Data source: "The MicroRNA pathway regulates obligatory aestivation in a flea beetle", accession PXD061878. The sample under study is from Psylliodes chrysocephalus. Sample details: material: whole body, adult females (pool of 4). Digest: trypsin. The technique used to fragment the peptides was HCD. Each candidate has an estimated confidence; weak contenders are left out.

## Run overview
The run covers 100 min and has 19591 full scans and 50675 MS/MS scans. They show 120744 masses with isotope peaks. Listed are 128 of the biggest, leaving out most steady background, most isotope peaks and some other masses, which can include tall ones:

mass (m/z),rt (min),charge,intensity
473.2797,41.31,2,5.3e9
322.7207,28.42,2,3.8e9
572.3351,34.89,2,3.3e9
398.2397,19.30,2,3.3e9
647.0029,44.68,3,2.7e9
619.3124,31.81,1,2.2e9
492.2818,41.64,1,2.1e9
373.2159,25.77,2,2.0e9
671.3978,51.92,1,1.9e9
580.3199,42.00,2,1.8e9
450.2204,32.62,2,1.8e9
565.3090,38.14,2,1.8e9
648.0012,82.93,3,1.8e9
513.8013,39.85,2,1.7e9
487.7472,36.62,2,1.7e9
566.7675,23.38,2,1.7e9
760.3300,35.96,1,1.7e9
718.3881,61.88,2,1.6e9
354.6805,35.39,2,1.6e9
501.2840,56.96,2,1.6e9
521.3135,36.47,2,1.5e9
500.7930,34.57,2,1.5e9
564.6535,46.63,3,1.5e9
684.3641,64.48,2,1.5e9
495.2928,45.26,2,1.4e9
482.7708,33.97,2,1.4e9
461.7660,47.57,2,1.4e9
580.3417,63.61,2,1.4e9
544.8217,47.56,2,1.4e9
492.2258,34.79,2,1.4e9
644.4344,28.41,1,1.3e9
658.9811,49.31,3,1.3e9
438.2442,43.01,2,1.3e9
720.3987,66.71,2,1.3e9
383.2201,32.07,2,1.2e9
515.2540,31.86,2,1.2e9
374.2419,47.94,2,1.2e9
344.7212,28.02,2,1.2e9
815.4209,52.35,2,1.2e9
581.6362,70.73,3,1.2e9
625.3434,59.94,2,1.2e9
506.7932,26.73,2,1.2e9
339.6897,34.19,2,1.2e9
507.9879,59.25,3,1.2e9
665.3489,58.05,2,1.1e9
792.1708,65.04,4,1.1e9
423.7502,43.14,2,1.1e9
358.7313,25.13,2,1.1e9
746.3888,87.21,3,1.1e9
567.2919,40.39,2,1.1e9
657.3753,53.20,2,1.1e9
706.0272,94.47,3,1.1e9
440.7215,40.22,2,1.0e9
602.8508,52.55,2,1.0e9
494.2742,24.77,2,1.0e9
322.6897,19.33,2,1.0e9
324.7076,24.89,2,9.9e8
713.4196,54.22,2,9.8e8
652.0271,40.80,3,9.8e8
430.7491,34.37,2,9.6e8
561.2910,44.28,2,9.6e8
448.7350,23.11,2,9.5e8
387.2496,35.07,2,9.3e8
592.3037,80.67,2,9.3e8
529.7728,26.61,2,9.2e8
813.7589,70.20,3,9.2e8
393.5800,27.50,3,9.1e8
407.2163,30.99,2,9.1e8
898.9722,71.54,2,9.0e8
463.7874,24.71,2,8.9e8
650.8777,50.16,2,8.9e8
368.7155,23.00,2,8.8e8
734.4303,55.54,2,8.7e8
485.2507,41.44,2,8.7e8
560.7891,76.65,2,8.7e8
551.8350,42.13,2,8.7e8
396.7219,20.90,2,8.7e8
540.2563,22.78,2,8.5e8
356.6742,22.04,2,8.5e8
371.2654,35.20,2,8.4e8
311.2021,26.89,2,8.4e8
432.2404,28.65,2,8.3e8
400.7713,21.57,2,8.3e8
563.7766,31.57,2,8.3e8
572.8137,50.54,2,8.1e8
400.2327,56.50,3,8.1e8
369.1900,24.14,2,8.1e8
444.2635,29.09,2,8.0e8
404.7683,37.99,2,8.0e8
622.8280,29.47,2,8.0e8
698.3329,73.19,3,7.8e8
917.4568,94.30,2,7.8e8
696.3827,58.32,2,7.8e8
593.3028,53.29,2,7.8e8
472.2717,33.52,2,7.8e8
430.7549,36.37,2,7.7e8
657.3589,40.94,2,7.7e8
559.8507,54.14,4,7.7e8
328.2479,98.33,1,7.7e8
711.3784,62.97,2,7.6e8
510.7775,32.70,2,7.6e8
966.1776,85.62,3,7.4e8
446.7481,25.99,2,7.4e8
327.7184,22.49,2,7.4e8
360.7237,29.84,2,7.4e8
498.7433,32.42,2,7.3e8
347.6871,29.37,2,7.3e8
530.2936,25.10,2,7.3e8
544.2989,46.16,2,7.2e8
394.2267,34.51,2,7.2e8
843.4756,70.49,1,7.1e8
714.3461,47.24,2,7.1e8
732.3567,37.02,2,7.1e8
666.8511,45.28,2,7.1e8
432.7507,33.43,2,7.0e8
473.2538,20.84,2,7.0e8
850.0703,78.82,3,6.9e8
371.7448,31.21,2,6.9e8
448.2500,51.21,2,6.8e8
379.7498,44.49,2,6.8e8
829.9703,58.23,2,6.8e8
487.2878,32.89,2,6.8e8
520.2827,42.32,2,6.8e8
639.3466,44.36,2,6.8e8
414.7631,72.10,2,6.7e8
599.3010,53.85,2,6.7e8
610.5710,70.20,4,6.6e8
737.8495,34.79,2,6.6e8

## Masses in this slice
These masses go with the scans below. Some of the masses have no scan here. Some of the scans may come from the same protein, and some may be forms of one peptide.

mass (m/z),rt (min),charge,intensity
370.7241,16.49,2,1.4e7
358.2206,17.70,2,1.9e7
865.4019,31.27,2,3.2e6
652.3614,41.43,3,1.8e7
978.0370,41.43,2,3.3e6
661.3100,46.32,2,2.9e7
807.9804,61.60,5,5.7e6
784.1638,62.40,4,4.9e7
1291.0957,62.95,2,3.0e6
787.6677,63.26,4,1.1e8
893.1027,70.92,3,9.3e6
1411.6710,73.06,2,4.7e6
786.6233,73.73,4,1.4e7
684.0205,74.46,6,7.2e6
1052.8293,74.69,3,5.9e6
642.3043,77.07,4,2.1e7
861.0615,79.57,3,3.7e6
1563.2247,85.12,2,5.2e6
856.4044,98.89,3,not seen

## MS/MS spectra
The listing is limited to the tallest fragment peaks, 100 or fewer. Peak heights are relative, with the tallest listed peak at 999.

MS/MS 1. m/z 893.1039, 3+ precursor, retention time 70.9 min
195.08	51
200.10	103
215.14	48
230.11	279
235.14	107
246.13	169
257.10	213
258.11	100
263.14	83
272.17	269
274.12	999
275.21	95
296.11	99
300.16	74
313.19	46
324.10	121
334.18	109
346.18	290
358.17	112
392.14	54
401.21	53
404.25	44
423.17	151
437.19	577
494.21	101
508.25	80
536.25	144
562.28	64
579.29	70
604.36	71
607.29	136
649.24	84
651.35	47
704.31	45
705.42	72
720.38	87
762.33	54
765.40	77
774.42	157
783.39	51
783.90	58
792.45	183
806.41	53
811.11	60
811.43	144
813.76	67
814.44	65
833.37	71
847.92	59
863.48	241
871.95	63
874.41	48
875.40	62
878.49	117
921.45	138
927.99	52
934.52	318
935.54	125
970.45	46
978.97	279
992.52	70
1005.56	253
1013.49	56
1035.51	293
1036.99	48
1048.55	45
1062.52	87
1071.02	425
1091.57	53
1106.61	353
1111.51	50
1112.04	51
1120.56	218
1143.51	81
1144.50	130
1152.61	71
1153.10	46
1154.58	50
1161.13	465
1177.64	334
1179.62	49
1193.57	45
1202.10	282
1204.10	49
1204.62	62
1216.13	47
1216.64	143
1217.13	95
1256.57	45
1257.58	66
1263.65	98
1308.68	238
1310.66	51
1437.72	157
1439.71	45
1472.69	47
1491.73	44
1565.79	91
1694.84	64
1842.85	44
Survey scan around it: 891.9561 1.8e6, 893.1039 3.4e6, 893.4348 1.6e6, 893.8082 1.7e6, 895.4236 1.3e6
First choice: IC[Carbamidomethyl]YVALDFEQDLAIAQSTSC[Carbamidomethyl]LEK isolated at M+3 (uncertain)
From: a variant or close relative of Actin (PSYICH_LOCUS1990, A0A9P0G364), if the peptide is right
What each peak is: b_2 at 274.12, b_3 at 437.19, b_4 at 536.25, b_5 at 607.29, b_9 at 1111.51, a_2 at 246.13, a_5 at 579.29

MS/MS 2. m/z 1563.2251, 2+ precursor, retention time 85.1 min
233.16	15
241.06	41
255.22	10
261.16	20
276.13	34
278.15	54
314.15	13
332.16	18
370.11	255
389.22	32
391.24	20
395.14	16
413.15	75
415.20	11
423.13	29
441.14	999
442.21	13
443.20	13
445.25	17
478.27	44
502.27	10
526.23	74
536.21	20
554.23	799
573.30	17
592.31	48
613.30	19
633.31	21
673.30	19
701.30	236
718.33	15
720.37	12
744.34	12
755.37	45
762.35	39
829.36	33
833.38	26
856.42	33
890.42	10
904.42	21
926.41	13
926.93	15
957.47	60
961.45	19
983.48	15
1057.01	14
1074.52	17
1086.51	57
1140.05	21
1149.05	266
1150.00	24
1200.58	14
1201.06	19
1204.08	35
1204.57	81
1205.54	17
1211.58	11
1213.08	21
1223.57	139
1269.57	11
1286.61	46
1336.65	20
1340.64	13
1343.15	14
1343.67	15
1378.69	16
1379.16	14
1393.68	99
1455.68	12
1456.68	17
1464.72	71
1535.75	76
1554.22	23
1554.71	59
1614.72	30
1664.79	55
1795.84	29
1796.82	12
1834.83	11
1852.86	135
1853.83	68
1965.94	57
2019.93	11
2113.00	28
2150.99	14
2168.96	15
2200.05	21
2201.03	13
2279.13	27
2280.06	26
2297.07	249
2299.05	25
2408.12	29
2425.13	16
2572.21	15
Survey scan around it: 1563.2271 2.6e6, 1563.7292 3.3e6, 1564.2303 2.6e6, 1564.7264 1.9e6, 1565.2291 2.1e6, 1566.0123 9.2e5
First choice: C[Pyro-carbamidomethyl]PEALFQPSFLGMEAAGIHETTYNSIMK (favoured)
From: a variant or close relative of Actin (PSYICH_LOCUS1990, A0A9P0G364), if the peptide is right
What each peak is: y_2 at 278.15, y_3 at 391.24, y_4 at 478.27, y_5 at 592.31, y_6 at 755.37, y_7 at 856.42, y_8 at 957.47, y_9 at 1086.51, y_10 at 1223.57, y_11 at 1336.65, y_12 at 1393.68, y_13 at 1464.72, y_14 at 1535.75, y_15 at 1664.79, y_16 at 1795.84, y_17 at 1852.86, y_17++ at 926.93, y_18 at 1965.94, y_18++ at 983.48, y_19 at 2113.00, y_19++ at 1057.01, y_20 at 2200.05, y_21 at 2297.07, y_21++ at 1149.05, y_22++ at 1213.08, y_23 at 2572.21, y_23++ at 1286.61, y_24++ at 1343.15, b_2 at 241.06, b_3 at 370.11, b_4 at 441.14, b_5 at 554.23, b_6 at 701.30, b_7 at 829.36, b_8 at 926.41, b_20 at 2168.96, y_21-NH3 at 2280.06, y_21-H2O++ at 1140.05, y_22-NH3 at 2408.12, y_22-H2O++ at 1204.08, y_22-NH3++ at 1204.57, b_4-H2O at 423.13, b_5-H2O at 536.21, b_20-H2O at 2150.99, a_4 at 413.15, a_5 at 526.23, a_6 at 673.30, precursor-H2O++ at 1554.22, precursor-NH3++ at 1554.71, LF-CO internal at 233.16, LF internal at 261.16, FQ internal at 276.13, PSF-H2O internal at 314.15, PSF internal at 332.16, LFQ internal at 389.22, PSFL internal at 445.25, PSFLG internal at 502.27, PSFLGM internal at 633.31

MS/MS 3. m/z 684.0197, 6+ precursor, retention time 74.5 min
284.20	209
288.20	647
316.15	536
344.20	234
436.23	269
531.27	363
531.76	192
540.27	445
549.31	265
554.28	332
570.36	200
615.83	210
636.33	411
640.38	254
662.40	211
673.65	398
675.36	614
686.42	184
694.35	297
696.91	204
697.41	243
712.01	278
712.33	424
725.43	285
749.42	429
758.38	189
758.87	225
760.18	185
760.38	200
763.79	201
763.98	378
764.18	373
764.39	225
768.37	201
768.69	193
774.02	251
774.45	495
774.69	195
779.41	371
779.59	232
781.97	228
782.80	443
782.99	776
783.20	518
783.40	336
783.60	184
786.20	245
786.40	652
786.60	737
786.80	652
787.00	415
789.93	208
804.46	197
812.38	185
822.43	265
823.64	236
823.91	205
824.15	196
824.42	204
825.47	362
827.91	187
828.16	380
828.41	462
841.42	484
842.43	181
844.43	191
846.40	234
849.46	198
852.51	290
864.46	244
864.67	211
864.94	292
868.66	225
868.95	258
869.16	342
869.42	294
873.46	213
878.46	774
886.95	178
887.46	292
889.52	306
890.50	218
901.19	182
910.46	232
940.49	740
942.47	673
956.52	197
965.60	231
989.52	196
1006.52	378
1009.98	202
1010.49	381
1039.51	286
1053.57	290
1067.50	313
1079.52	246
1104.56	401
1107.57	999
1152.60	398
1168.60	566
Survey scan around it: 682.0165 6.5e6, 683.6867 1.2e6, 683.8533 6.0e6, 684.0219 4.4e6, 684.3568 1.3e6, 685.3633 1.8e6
First choice: GILTLKYPIE[Methyl]HGIVTNWDDM[Oxidation]EKIWHHTFYNELR (outside chance); or GILTLK[Methyl]YPIEHGIVTNWDDM[Oxidation]EKIWHHTFYNELR (outside chance); or GILTLKYPIEHGIITNWDDM[Oxidation]EKIWHHTFYNELR (outside chance)
From: a variant or close relative of Actin (PSYICH_LOCUS1990, A0A9P0G364), if the peptide is right
What each peak is under the best match: y_2 at 288.20, y_5 at 694.35, y_6 at 841.42, y_7 at 942.47, y_8++ at 540.27, y_11++ at 758.38, y_12++ at 822.43, y_13++ at 886.95, b_3 at 284.20, b_11++ at 640.38, b_13++ at 725.43, y_11++ M+1 at 758.87

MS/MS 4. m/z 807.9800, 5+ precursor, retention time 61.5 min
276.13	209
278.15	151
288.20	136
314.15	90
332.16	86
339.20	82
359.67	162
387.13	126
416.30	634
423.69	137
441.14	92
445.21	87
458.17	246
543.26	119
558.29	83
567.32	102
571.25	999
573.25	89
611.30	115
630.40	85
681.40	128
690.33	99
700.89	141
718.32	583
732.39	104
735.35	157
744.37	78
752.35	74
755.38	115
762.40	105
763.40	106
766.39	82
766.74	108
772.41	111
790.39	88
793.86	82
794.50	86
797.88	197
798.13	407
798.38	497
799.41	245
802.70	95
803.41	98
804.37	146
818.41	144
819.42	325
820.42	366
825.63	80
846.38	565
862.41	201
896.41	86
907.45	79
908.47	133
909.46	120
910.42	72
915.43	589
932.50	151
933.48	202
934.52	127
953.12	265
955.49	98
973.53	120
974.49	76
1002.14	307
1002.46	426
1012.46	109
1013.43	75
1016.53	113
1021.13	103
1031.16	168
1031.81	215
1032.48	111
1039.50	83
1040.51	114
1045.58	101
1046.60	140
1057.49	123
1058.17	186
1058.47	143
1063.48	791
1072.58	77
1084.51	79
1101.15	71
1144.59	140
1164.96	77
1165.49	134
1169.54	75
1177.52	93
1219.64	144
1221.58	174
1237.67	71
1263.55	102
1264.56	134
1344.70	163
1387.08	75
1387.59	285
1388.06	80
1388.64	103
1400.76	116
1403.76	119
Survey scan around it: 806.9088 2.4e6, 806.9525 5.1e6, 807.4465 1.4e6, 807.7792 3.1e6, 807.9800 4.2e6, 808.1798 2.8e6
First choice: C[Carbamidomethyl]PEALFQPSFLGMEAAGIHETTYNSIM[Oxidation]KC[Trioxidation]DVDIRK (outside chance); or C[Carbamidomethyl]PEALFQPSFLGM[Oxidation]EAAGIHETTYNSIMKC[Trioxidation]DVDIRK (outside chance)
From: a variant or close relative of Actin (PSYICH_LOCUS1990, A0A9P0G364), if the peptide is right
What each peak is under the best match: y_3 at 416.30, y_5 at 630.40, y_7 at 896.41, y_27+++ at 1031.81, b_3 at 387.13, b_4 at 458.17, b_5 at 571.25, b_6 at 718.32, b_7 at 846.38, b_9-H2O at 1012.46, b_9-NH3 at 1013.43, a_5 at 543.26, a_6 at 690.33, precursor-H2O^5 at 804.37, PSF-H2O internal at 314.15, PSF internal at 332.16, PEALF internal at 558.29

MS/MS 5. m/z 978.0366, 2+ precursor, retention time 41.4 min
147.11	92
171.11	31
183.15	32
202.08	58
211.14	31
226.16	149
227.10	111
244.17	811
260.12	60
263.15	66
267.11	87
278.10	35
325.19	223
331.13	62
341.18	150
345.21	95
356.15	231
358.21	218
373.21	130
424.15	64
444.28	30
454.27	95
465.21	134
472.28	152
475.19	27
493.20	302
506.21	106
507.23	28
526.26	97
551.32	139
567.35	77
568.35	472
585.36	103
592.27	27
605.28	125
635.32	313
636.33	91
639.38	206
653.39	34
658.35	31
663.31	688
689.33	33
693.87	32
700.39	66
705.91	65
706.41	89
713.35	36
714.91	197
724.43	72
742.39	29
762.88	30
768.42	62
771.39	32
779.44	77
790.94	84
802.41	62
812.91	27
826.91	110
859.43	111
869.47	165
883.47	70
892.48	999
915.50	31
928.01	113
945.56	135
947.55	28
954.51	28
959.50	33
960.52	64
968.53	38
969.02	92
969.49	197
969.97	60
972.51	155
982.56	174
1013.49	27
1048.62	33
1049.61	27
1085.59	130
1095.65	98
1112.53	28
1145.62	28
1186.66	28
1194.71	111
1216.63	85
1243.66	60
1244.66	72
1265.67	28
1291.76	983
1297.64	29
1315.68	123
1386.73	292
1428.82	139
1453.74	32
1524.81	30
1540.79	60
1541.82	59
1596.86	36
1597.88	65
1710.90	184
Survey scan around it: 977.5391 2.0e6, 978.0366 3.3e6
First choice: VAPEEHPVLLTEAPLNPK isolated at M+1 (probable)
From: Actin (PSYICH_LOCUS1990, A0A9P0G364)
What each peak is: y_1 at 147.11, y_2 at 244.17, y_3 at 358.21, y_5 at 568.35, y_6 at 639.38, y_7 at 768.42, y_8 at 869.47, y_9 at 982.56, y_10 at 1095.65, y_11 at 1194.71, y_12 at 1291.76, y_13 at 1428.82, y_13++ at 714.91, y_14++ at 779.44, y_16++ at 892.48, y_17++ at 928.01, b_2 at 171.11, b_5 at 526.26, b_6 at 663.31, b_8 at 859.43, b_9 at 972.51, b_10 at 1085.59, b_11 at 1186.66, b_12 at 1315.68, b_12++ at 658.35, b_13 at 1386.73, b_13++ at 693.87, b_14++ at 742.39, b_15 at 1596.86, b_16 at 1710.90, y_2-H2O at 226.16, y_3-NH3 at 341.18, y_4-NH3 at 454.27, y_5-NH3 at 551.32, y_13-H2O++ at 705.91, y_16-H2O++ at 883.47, b_9-H2O at 954.51, a_6 at 635.32, precursor-H2O++ at 968.53, precursor-NH3++ at 969.02, PL-CO internal at 183.15, PL internal at 211.14, PE internal at 227.10, EH internal at 267.11, PLN internal at 325.19, PEE internal at 356.15, PEEH internal at 493.20, PEEHPV internal at 689.33, y_13-H2O++ M+1 at 706.41, b_15 M+1 at 1597.88

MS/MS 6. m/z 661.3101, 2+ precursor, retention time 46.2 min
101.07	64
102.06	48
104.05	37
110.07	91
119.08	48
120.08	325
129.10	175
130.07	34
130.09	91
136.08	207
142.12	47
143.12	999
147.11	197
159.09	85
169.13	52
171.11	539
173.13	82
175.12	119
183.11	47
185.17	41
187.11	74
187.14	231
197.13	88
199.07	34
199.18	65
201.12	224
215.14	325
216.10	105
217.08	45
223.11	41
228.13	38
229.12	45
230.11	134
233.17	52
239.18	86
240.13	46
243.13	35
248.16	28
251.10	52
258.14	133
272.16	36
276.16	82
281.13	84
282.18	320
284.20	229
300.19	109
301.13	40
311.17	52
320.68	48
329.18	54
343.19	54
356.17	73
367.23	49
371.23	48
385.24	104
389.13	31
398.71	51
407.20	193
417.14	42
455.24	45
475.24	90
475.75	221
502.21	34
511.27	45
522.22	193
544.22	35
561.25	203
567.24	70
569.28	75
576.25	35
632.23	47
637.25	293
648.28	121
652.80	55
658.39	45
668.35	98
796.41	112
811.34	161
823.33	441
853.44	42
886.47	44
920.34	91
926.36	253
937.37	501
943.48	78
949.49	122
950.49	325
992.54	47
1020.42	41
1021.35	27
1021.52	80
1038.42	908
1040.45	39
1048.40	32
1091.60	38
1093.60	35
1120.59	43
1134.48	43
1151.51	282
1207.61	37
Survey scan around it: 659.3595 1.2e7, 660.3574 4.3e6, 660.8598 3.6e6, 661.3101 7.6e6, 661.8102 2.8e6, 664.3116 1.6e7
First choice: GIITNWDDMEK (secure)
From: Actin (PSYICH_LOCUS1990, A0A9P0G364)
What each peak is: y_1 at 147.11, y_2 at 276.16, y_3 at 407.20, y_4 at 522.22, y_5 at 637.25, y_6 at 823.33, y_7 at 937.37, y_8 at 1038.42, y_9 at 1151.51, y_9++ at 576.25, b_2 at 171.11, b_3 at 284.20, b_4 at 385.24, y_1-H2O at 129.10, y_1-NH3 at 130.09, y_2-H2O at 258.14, y_7-NH3 at 920.34, y_8-H2O at 1020.42, y_9-NH3 at 1134.48, y_9-H2O++ at 567.24, b_4-H2O at 367.23, a_2 at 143.12, precursor-NH3++ at 652.80, IT-CO internal at 187.14, IT-H2O internal at 197.13, IT internal at 215.14, TN internal at 216.10, NW internal at 301.13, ITN-H2O internal at 311.17, ITN internal at 329.18, WDD internal at 417.14, imm(E) at 102.06, imm(M) at 104.05, imm(W) at 159.09

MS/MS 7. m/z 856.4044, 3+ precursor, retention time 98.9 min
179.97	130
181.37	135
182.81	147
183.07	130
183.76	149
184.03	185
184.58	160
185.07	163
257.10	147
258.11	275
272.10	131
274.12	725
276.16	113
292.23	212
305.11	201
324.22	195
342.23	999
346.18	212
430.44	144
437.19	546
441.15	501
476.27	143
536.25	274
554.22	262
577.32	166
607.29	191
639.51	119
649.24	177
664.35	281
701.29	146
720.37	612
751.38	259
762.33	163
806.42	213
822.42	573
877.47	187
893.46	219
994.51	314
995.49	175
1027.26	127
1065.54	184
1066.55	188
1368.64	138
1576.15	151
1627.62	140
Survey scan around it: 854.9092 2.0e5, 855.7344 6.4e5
First choice: LC[Carbamidomethyl]YVALDFEQEMATAASSTSLEK isolated at M+3 (secure)
From: a variant or close relative of Actin (PSYICH_LOCUS1990, A0A9P0G364)
What each peak is: y_2 at 276.16, y_4 at 476.27, y_5 at 577.32, y_6 at 664.35, y_7 at 751.38, y_8 at 822.42, y_9 at 893.46, y_10 at 994.51, y_11 at 1065.54, b_2 at 274.12, b_3 at 437.19, b_4 at 536.25, b_5 at 607.29, b_6 at 720.37, b_11 at 1368.64, EQ internal at 258.11, y_11 M+1 at 1066.55

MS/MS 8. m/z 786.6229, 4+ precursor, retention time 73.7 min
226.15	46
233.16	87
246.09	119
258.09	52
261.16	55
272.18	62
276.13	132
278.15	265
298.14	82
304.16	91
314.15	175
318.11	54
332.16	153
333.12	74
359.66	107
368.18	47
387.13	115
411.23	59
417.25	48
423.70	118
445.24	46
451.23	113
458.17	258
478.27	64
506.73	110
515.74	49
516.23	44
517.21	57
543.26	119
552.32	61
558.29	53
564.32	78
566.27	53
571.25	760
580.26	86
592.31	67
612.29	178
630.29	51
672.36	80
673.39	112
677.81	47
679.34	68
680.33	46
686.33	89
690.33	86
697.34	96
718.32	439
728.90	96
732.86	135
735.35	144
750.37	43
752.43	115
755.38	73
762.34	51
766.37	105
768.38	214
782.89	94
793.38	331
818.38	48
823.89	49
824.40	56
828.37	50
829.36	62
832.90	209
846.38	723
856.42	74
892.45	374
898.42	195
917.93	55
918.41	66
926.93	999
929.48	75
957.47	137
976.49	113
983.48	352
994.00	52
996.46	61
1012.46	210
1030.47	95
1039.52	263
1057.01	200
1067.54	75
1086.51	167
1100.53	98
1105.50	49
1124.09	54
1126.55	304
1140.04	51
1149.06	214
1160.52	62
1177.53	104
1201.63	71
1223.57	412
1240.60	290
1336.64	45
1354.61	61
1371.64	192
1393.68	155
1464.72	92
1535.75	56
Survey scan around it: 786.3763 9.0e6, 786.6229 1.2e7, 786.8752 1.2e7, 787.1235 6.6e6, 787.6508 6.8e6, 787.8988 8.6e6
First choice: C[Carbamidomethyl]PEALFQPSFLGMEAAGIHETTYNSIMK isolated at M+1 (probable)
From: a variant or close relative of Actin (PSYICH_LOCUS1990, A0A9P0G364)
What each peak is: y_2 at 278.15, y_4 at 478.27, y_5 at 592.31, y_6 at 755.38, y_7 at 856.42, y_8 at 957.47, y_9 at 1086.51, y_10 at 1223.57, y_10++ at 612.29, y_12 at 1393.68, y_12++ at 697.34, y_13 at 1464.72, y_13++ at 732.86, y_14 at 1535.75, y_14++ at 768.38, y_15++ at 832.90, y_16++ at 898.42, y_17++ at 926.93, y_18++ at 983.48, y_19++ at 1057.01, y_20++ at 1100.53, y_21++ at 1149.06, y_21+++ at 766.37, b_2 at 258.09, b_3 at 387.13, b_4 at 458.17, b_5 at 571.25, b_6 at 718.32, b_7 at 846.38, b_9 at 1030.47, b_10 at 1177.53, y_15-H2O++ at 823.89, y_17-H2O++ at 917.93, y_17-NH3++ at 918.41, y_21-H2O++ at 1140.04, b_7-H2O at 828.37, b_7-NH3 at 829.36, b_9-H2O at 1012.46, a_5 at 543.26, a_6 at 690.33, LF-CO internal at 233.16, LF internal at 261.16, FQ internal at 276.13, PEA internal at 298.14, PSF-H2O internal at 314.15, GME internal at 318.11, PSF internal at 332.16, PSFL internal at 445.24, PEALF internal at 558.29, y_15-H2O++ M+1 at 824.40

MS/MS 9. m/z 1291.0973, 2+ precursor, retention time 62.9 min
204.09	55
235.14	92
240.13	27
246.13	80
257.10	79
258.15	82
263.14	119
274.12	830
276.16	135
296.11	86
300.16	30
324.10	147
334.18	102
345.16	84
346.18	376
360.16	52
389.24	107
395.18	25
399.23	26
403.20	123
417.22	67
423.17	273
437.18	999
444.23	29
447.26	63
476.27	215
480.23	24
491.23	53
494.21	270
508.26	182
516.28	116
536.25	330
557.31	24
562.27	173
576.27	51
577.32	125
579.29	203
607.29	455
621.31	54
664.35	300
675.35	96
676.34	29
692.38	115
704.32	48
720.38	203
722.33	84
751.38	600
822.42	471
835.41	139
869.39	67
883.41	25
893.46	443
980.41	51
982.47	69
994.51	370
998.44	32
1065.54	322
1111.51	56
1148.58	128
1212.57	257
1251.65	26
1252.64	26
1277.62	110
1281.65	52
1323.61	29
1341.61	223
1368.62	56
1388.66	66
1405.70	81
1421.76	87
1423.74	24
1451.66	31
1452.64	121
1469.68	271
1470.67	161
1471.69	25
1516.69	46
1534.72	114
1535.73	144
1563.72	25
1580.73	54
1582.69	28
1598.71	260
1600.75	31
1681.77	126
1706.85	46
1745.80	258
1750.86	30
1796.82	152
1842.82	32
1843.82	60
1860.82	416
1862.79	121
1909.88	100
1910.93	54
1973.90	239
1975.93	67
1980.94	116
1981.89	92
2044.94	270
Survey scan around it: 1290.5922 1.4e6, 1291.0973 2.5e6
First choice: LC[Carbamidomethyl]YVALDFEQEM[Oxidation]ATAASSTSLEK isolated at M+1 (secure)
From: a variant or close relative of Actin (PSYICH_LOCUS1990, A0A9P0G364)
What each peak is: y_2 at 276.16, y_3 at 389.24, y_4 at 476.27, y_5 at 577.32, y_6 at 664.35, y_7 at 751.38, y_8 at 822.42, y_9 at 893.46, y_10 at 994.51, y_11 at 1065.54, y_12 at 1212.57, y_13 at 1341.61, y_14 at 1469.68, y_15 at 1598.71, y_16 at 1745.80, y_17 at 1860.82, y_18 at 1973.90, y_19 at 2044.94, b_2 at 274.12, b_3 at 437.18, b_4 at 536.25, b_5 at 607.29, b_6 at 720.38, b_7 at 835.41, b_8 at 982.47, b_9 at 1111.51, b_11 at 1368.62, y_2-H2O at 258.15, y_12-CH4SO at 1148.58, y_13-CH4SO at 1277.62, y_13-H2O at 1323.61, y_14-H2O at 1451.66, y_14-NH3 at 1452.64, y_15-CH4SO at 1534.72, y_17-CH4SO at 1796.82, y_17-H2O at 1842.82, y_19-CH4SO at 1980.94, a_2 at 246.13, a_4 at 508.26, a_5 at 579.29, a_6 at 692.38, YV-CO internal at 235.14, YV internal at 263.14, C[Carbamidomethyl]Y-CO internal at 296.11, ALD internal at 300.16, C[Carbamidomethyl]Y internal at 324.10, YVA internal at 334.18, VALD internal at 399.23, C[Carbamidomethyl]YV internal at 423.17, YVAL internal at 447.26, C[Carbamidomethyl]YVA internal at 494.21, y_15-CH4SO M+1 at 1535.73, y_17-H2O M+1 at 1843.82

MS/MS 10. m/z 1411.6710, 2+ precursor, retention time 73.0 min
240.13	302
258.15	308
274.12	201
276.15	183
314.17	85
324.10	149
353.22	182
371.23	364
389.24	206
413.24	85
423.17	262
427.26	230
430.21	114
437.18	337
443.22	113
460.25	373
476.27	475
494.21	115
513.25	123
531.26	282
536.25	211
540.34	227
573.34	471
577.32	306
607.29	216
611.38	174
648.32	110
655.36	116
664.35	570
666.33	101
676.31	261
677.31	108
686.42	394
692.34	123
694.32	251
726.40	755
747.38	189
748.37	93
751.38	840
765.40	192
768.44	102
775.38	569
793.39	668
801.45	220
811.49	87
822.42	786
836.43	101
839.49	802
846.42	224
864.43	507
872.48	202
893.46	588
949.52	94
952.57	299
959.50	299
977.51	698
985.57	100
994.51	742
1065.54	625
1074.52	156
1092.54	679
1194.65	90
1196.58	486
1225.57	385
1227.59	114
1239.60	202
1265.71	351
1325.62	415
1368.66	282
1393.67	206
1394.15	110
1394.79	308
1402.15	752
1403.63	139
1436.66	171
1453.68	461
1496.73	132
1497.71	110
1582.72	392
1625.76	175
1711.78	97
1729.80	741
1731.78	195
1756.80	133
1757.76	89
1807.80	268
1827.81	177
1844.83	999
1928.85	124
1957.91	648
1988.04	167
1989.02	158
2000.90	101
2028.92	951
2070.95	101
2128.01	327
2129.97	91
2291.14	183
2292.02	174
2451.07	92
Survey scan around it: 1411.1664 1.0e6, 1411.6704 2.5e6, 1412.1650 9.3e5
First choice: EKLC[Carbamidomethyl]YVALDFEQEMATAASSTSLEK isolated at M+1 (secure)
From: a variant or close relative of Actin (PSYICH_LOCUS1990, A0A9P0G364)
What each peak is: y_2 at 276.15, y_3 at 389.24, y_4 at 476.27, y_5 at 577.32, y_6 at 664.35, y_7 at 751.38, y_8 at 822.42, y_9 at 893.46, y_10 at 994.51, y_11 at 1065.54, y_12 at 1196.58, y_13 at 1325.62, y_14 at 1453.68, y_15 at 1582.72, y_16 at 1729.80, y_17 at 1844.83, y_18 at 1957.91, y_20 at 2128.01, b_2 at 258.15, b_3 at 371.23, b_4 at 531.26, b_5 at 694.32, b_6 at 793.39, b_7 at 864.43, b_8 at 977.51, b_9 at 1092.54, b_10 at 1239.60, b_11 at 1368.66, b_13 at 1625.76, b_14 at 1756.80, b_18 at 2070.95, y_14-NH3 at 1436.66, y_16-H2O at 1711.78, b_2-H2O at 240.13, b_3-H2O at 353.22, b_4-H2O at 513.25, b_5-H2O at 676.31, b_6-H2O at 775.38, b_7-H2O at 846.42, b_8-H2O at 959.50, b_9-H2O at 1074.52, a_5 at 666.33, a_6 at 765.40, a_7 at 836.43, a_8 at 949.52, precursor-H2O++ at 1402.15, LC[Carbamidomethyl] internal at 274.12, C[Carbamidomethyl]Y internal at 324.10, C[Carbamidomethyl]YV internal at 423.17, LC[Carbamidomethyl]Y internal at 437.18, C[Carbamidomethyl]YVA internal at 494.21, LC[Carbamidomethyl]YV internal at 536.25

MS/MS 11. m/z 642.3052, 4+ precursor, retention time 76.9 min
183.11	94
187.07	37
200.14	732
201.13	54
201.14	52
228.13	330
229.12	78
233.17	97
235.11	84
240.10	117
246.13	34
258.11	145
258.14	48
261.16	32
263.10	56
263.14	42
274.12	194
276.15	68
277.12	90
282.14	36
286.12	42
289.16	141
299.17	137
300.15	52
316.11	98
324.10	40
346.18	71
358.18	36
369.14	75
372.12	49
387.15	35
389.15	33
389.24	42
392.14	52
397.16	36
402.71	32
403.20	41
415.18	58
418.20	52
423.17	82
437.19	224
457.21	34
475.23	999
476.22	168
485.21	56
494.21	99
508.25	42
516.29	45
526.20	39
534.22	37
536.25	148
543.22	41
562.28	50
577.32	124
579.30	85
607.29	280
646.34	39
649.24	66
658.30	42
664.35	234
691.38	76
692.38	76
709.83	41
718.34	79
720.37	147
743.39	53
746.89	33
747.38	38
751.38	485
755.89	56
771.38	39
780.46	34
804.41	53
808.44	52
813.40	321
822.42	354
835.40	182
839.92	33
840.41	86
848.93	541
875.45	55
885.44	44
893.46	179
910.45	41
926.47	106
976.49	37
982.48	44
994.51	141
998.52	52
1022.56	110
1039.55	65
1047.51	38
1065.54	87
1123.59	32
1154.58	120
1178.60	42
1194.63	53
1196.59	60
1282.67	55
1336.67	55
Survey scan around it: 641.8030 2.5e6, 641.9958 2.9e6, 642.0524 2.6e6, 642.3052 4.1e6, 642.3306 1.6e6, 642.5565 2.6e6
First choice: LC[Carbamidomethyl]YVALDFEQEMATAASSTSLEK isolated at M+2 (secure)
From: a variant or close relative of Actin (PSYICH_LOCUS1990, A0A9P0G364)
What each peak is: y_2 at 276.15, y_3 at 389.24, y_5 at 577.32, y_5++ at 289.16, y_6 at 664.35, y_7 at 751.38, y_8 at 822.42, y_9 at 893.46, y_10 at 994.51, y_11 at 1065.54, y_12 at 1196.59, b_2 at 274.12, b_3 at 437.19, b_4 at 536.25, b_5 at 607.29, b_6 at 720.37, b_7 at 835.40, y_2-H2O at 258.14, y_6-H2O at 646.34, y_8-H2O at 804.41, y_8-H2O++ at 402.71, y_8-NH3++ at 403.20, y_9-H2O at 875.45, y_10-H2O at 976.49, y_14-H2O++ at 718.34, a_2 at 246.13, a_5 at 579.30, a_6 at 692.38, ALD internal at 300.15, EQE-H2O internal at 369.14, EQE internal at 387.15, QEM internal at 389.15, DFE internal at 392.14, C[Carbamidomethyl]YV internal at 423.17, C[Carbamidomethyl]YVA internal at 494.21, FEQE internal at 534.22

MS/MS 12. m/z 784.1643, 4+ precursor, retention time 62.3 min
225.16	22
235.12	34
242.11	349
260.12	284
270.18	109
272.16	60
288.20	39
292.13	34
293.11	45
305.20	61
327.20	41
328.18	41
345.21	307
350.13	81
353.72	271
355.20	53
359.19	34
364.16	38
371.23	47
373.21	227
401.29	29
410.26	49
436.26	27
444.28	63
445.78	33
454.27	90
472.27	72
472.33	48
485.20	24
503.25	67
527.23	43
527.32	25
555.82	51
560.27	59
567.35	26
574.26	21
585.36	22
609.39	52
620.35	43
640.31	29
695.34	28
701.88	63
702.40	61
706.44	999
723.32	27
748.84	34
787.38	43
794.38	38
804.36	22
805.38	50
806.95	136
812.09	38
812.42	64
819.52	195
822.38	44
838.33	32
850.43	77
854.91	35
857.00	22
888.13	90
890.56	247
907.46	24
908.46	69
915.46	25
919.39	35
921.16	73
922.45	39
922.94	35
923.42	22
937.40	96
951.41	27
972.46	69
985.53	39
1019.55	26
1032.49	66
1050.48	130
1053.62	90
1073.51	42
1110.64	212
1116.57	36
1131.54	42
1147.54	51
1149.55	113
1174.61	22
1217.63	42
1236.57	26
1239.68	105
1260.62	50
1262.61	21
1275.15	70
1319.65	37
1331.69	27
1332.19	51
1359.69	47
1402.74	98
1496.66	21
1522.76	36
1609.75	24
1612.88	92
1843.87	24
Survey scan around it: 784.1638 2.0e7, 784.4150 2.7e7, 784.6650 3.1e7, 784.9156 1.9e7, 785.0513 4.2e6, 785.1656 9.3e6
First choice: TTGIVLDSGD[Dehydrated]GVSHTVPIYEGYALPHAILR (uncertain); or TTGIVLDS[Dehydrated]GDGVSHTVPIYEGYALPHAILR (outside chance); or TTGIVLDSGDGVS[Dehydrated]HTVPIYEGYALPHAILR (outside chance); or TTGIVLDSGDGVSHT[Dehydrated]VPIYEGYALPHAILR (outside chance)
From: a variant or close relative of Actin (PSYICH_LOCUS1990, A0A9P0G364), if the peptide is right
What each peak is under the best match: y_2 at 288.20, y_3 at 401.29, y_4 at 472.33, y_5 at 609.39, y_5++ at 305.20, y_6 at 706.44, y_6++ at 353.72, y_7 at 819.52, y_7++ at 410.26, y_8 at 890.56, y_8++ at 445.78, y_9 at 1053.62, y_9++ at 527.32, y_10 at 1110.64, y_10++ at 555.82, y_11 at 1239.68, y_11++ at 620.35, y_12 at 1402.74, y_12++ at 701.88, y_14 at 1612.88, y_14++ at 806.95, y_23++ at 1217.63, y_23+++ at 812.09, y_24++ at 1275.15, y_24+++ at 850.43, y_25++ at 1331.69, y_25+++ at 888.13, y_26+++ at 921.16, b_3 at 260.12, b_4 at 373.21, b_5 at 472.27, b_6 at 585.36, y_6-NH3++ at 345.21, b_3-H2O at 242.11, b_4-H2O at 355.20, b_5-H2O at 454.27, b_6-H2O at 567.35, a_5 at 444.28, PH internal at 235.12, GIV internal at 270.18, TGI internal at 272.16, GYA internal at 292.13, YE internal at 293.11, VLD internal at 328.18, YEG internal at 350.13, TGIV internal at 371.23, PIYE internal at 503.25, PIYEG internal at 560.27, y_23+++ M+1 at 812.42, y_25++ M+1 at 1332.19

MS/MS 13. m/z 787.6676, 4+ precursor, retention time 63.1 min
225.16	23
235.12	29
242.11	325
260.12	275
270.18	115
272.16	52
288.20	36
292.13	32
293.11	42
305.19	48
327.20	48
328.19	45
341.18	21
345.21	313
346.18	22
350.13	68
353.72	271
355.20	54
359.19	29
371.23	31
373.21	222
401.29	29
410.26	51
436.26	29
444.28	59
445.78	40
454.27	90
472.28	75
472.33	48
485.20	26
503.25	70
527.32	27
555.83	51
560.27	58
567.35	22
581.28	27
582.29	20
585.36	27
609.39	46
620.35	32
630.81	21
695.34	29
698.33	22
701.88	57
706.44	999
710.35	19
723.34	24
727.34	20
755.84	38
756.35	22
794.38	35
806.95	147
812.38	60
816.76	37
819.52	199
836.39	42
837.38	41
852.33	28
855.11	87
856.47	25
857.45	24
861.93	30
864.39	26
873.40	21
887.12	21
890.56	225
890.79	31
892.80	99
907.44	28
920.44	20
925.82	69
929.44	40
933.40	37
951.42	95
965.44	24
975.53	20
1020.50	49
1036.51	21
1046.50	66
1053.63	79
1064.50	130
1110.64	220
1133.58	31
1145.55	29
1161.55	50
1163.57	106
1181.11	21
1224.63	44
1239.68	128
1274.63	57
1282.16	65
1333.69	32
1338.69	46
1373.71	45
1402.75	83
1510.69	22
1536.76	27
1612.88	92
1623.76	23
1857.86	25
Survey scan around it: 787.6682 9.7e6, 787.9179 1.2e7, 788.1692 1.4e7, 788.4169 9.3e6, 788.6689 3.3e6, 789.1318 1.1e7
First choice: TTGIVLDSGD[Dehydrated]GVTHTVPIYEGYALPHAILR (uncertain); or TTGIVLDSGDGVT[Dehydrated]HTVPIYEGYALPHAILR (outside chance); or TTGIVLDS[Dehydrated]GDGVTHTVPIYEGYALPHAILR (outside chance)
From: Actin (PSYICH_LOCUS1990, A0A9P0G364), if the peptide is right
What each peak is under the best match: y_2 at 288.20, y_3 at 401.29, y_4 at 472.33, y_5 at 609.39, y_5++ at 305.19, y_6 at 706.44, y_6++ at 353.72, y_7 at 819.52, y_7++ at 410.26, y_8 at 890.56, y_8++ at 445.78, y_9 at 1053.63, y_9++ at 527.32, y_10 at 1110.64, y_10++ at 555.83, y_11 at 1239.68, y_11++ at 620.35, y_12 at 1402.75, y_12++ at 701.88, y_14 at 1612.88, y_14++ at 806.95, y_15++ at 856.47, y_17++ at 975.53, y_22++ at 1181.11, y_23++ at 1224.63, y_23+++ at 816.76, y_24++ at 1282.16, y_24+++ at 855.11, y_26+++ at 925.82, b_3 at 260.12, b_4 at 373.21, b_5 at 472.28, b_6 at 585.36, b_26++ at 1338.69, y_6-NH3++ at 345.21, b_3-H2O at 242.11, b_4-H2O at 355.20, b_5-H2O at 454.27, b_6-H2O at 567.35, a_5 at 444.28, PH internal at 235.12, GIV internal at 270.18, TGI internal at 272.16, GYA internal at 292.13, YE internal at 293.11, VLD internal at 328.19, YEG internal at 350.13, TGIV internal at 371.23, PIYE internal at 503.25, PIYEG internal at 560.27, PIYEGY internal at 723.34

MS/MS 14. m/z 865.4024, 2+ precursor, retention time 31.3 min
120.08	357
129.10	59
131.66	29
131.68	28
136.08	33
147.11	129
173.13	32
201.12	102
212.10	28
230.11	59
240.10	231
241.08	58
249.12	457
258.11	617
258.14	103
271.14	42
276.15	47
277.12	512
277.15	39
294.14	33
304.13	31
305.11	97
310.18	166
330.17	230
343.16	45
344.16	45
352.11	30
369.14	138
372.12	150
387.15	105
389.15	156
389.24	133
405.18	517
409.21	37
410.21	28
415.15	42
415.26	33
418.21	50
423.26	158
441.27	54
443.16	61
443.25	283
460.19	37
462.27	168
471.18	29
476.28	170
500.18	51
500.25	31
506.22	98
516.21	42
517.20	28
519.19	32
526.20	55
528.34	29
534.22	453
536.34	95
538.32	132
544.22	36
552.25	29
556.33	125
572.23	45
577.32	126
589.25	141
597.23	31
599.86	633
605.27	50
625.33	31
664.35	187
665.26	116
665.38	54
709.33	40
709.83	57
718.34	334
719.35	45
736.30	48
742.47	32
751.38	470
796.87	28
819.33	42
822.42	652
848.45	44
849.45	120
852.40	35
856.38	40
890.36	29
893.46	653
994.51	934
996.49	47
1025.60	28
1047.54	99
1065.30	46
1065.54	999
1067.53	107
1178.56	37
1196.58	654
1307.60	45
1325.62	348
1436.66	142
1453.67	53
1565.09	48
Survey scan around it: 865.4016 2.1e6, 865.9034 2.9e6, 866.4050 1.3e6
First choice: FEQEMATAASSTSLEK (secure)
From: a variant or close relative of Actin (PSYICH_LOCUS1990, A0A9P0G364)
What each peak is: y_1 at 147.11, y_2 at 276.15, y_3 at 389.24, y_4 at 476.28, y_5 at 577.32, y_6 at 664.35, y_7 at 751.38, y_8 at 822.42, y_9 at 893.46, y_10 at 994.51, y_11 at 1065.54, y_12 at 1196.58, y_13 at 1325.62, y_14 at 1453.67, b_2 at 277.12, b_3 at 405.18, b_4 at 534.22, b_5 at 665.26, b_6 at 736.30, y_1-H2O at 129.10, y_2-H2O at 258.14, y_11-H2O at 1047.54, y_12-H2O at 1178.56, y_13-H2O at 1307.60, y_14-H2O++ at 718.34, b_4-H2O at 516.21, b_4-NH3 at 517.20, b_7-H2O at 819.33, b_8-H2O at 890.36, a_2 at 249.12, a_4 at 506.22, precursor-H2O++ at 856.38, SL-CO internal at 173.13, SL internal at 201.12, AAS-H2O internal at 212.10, AAS internal at 230.11, EQ-H2O internal at 240.10, EQ internal at 258.11, MAT internal at 304.13, SLE internal at 330.17, QEM internal at 389.15, QEMA internal at 460.19, imm(F) at 120.08

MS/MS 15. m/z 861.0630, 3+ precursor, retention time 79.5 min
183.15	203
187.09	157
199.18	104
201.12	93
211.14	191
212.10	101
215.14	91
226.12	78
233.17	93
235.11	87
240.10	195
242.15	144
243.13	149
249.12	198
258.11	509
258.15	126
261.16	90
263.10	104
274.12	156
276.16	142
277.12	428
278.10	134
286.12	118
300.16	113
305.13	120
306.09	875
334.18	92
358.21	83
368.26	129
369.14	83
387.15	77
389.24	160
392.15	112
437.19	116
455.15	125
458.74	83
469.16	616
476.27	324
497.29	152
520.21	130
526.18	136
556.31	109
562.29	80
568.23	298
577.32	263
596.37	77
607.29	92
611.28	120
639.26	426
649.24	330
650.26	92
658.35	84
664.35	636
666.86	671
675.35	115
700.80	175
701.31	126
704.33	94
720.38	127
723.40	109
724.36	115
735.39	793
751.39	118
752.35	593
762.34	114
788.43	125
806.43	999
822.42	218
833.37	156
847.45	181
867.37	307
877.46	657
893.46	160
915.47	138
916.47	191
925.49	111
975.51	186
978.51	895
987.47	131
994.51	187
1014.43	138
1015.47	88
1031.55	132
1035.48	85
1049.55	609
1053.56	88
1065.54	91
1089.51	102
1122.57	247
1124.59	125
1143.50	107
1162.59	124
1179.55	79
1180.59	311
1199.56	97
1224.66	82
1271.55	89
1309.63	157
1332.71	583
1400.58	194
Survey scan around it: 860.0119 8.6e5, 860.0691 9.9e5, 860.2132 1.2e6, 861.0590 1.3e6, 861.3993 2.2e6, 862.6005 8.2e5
First choice: LC[Carbamidomethyl]YVALDFEQEM[Oxidation]ATAASSTSLEK isolated at M+1 (uncertain); or LC[Carbamidomethyl]YVALDFEQ[Deamidated]EM[Oxidation]ATAASSTSLEK (outside chance)
From: a variant or close relative of Actin (PSYICH_LOCUS1990, A0A9P0G364)
What each peak is under the best match: y_2 at 276.16, y_3 at 389.24, y_4 at 476.27, y_5 at 577.32, y_6 at 664.35, y_7 at 751.39, y_8 at 822.42, y_9 at 893.46, y_10 at 994.51, y_11 at 1065.54, y_18++ at 987.47, b_2 at 274.12, b_3 at 437.19, b_5 at 607.29, b_6 at 720.38, y_2-H2O at 258.15

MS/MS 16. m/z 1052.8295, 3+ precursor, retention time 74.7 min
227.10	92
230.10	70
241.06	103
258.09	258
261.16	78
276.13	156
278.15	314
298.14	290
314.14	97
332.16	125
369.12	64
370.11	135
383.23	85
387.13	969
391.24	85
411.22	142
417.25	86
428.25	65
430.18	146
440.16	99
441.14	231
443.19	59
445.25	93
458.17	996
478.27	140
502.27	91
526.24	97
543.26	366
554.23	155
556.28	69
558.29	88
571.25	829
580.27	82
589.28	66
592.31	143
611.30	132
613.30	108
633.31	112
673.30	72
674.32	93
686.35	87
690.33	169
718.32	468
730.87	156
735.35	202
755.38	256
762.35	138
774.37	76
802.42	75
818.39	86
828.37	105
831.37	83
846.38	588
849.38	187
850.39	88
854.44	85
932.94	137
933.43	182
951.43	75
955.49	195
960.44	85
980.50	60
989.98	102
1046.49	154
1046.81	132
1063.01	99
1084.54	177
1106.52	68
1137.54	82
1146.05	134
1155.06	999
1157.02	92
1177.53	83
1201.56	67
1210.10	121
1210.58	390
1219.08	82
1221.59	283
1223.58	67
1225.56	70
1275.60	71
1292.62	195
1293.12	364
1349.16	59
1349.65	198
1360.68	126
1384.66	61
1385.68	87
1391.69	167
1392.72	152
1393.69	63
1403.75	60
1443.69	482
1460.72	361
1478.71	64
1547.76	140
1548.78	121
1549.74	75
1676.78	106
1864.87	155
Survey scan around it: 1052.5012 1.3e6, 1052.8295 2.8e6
First choice: unassigned

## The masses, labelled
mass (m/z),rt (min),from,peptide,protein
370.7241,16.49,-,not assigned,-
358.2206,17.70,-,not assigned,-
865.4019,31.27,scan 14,FEQEMATAASSTSLEK,a variant or close relative of Actin (A0A9P0G364)
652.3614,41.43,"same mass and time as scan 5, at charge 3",VAPEEHPVLLTEAPLNPK isolated at M+1,Actin (A0A9P0G364)
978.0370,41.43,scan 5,VAPEEHPVLLTEAPLNPK isolated at M+1,Actin (A0A9P0G364)
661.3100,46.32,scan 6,GIITNWDDMEK,Actin (A0A9P0G364)
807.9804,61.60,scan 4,C[Carbamidomethyl]PEALFQPSFLGMEAAGIHETTYNSIM[Oxidation]KC[Trioxidation]DVDIRK (only a guess),"a variant or close relative of Actin (A0A9P0G364), if the peptide is right"
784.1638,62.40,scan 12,TTGIVLDSGD[Dehydrated]GVSHTVPIYEGYALPHAILR (only a guess),"a variant or close relative of Actin (A0A9P0G364), if the peptide is right"
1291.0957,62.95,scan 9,LC[Carbamidomethyl]YVALDFEQEM[Oxidation]ATAASSTSLEK isolated at M+1,a variant or close relative of Actin (A0A9P0G364)
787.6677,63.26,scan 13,TTGIVLDSGD[Dehydrated]GVTHTVPIYEGYALPHAILR (uncertain),"Actin (A0A9P0G364), if the peptide is right"
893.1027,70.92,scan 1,IC[Carbamidomethyl]YVALDFEQDLAIAQSTSC[Carbamidomethyl]LEK isolated at M+3 (only a guess),"a variant or close relative of Actin (A0A9P0G364), if the peptide is right"
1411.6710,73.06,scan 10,EKLC[Carbamidomethyl]YVALDFEQEMATAASSTSLEK isolated at M+1,a variant or close relative of Actin (A0A9P0G364)
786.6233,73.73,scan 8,C[Carbamidomethyl]PEALFQPSFLGMEAAGIHETTYNSIMK isolated at M+1,a variant or close relative of Actin (A0A9P0G364)
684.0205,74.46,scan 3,GILTLKYPIE[Methyl]HGIVTNWDDM[Oxidation]EKIWHHTFYNELR (only a guess),"a variant or close relative of Actin (A0A9P0G364), if the peptide is right"
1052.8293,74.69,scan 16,not assigned,-
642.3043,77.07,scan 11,LC[Carbamidomethyl]YVALDFEQEMATAASSTSLEK isolated at M+2,a variant or close relative of Actin (A0A9P0G364)
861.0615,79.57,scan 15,LC[Carbamidomethyl]YVALDFEQEM[Oxidation]ATAASSTSLEK isolated at M+1 (uncertain),a variant or close relative of Actin (A0A9P0G364)
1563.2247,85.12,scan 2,C[Pyro-carbamidomethyl]PEALFQPSFLGMEAAGIHETTYNSIMK (uncertain),"a variant or close relative of Actin (A0A9P0G364), if the peptide is right"
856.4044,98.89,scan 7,LC[Carbamidomethyl]YVALDFEQEMATAASSTSLEK isolated at M+3,a variant or close relative of Actin (A0A9P0G364)

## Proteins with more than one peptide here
- Scans 5, 6, 7, 8, 9, 10, 11, 14 and 15: 6 peptides of Actin (PSYICH_LOCUS1990, A0A9P0G364) or of its close relatives. Scans 1, 2, 3, 4, 12 and 13 may belong here too.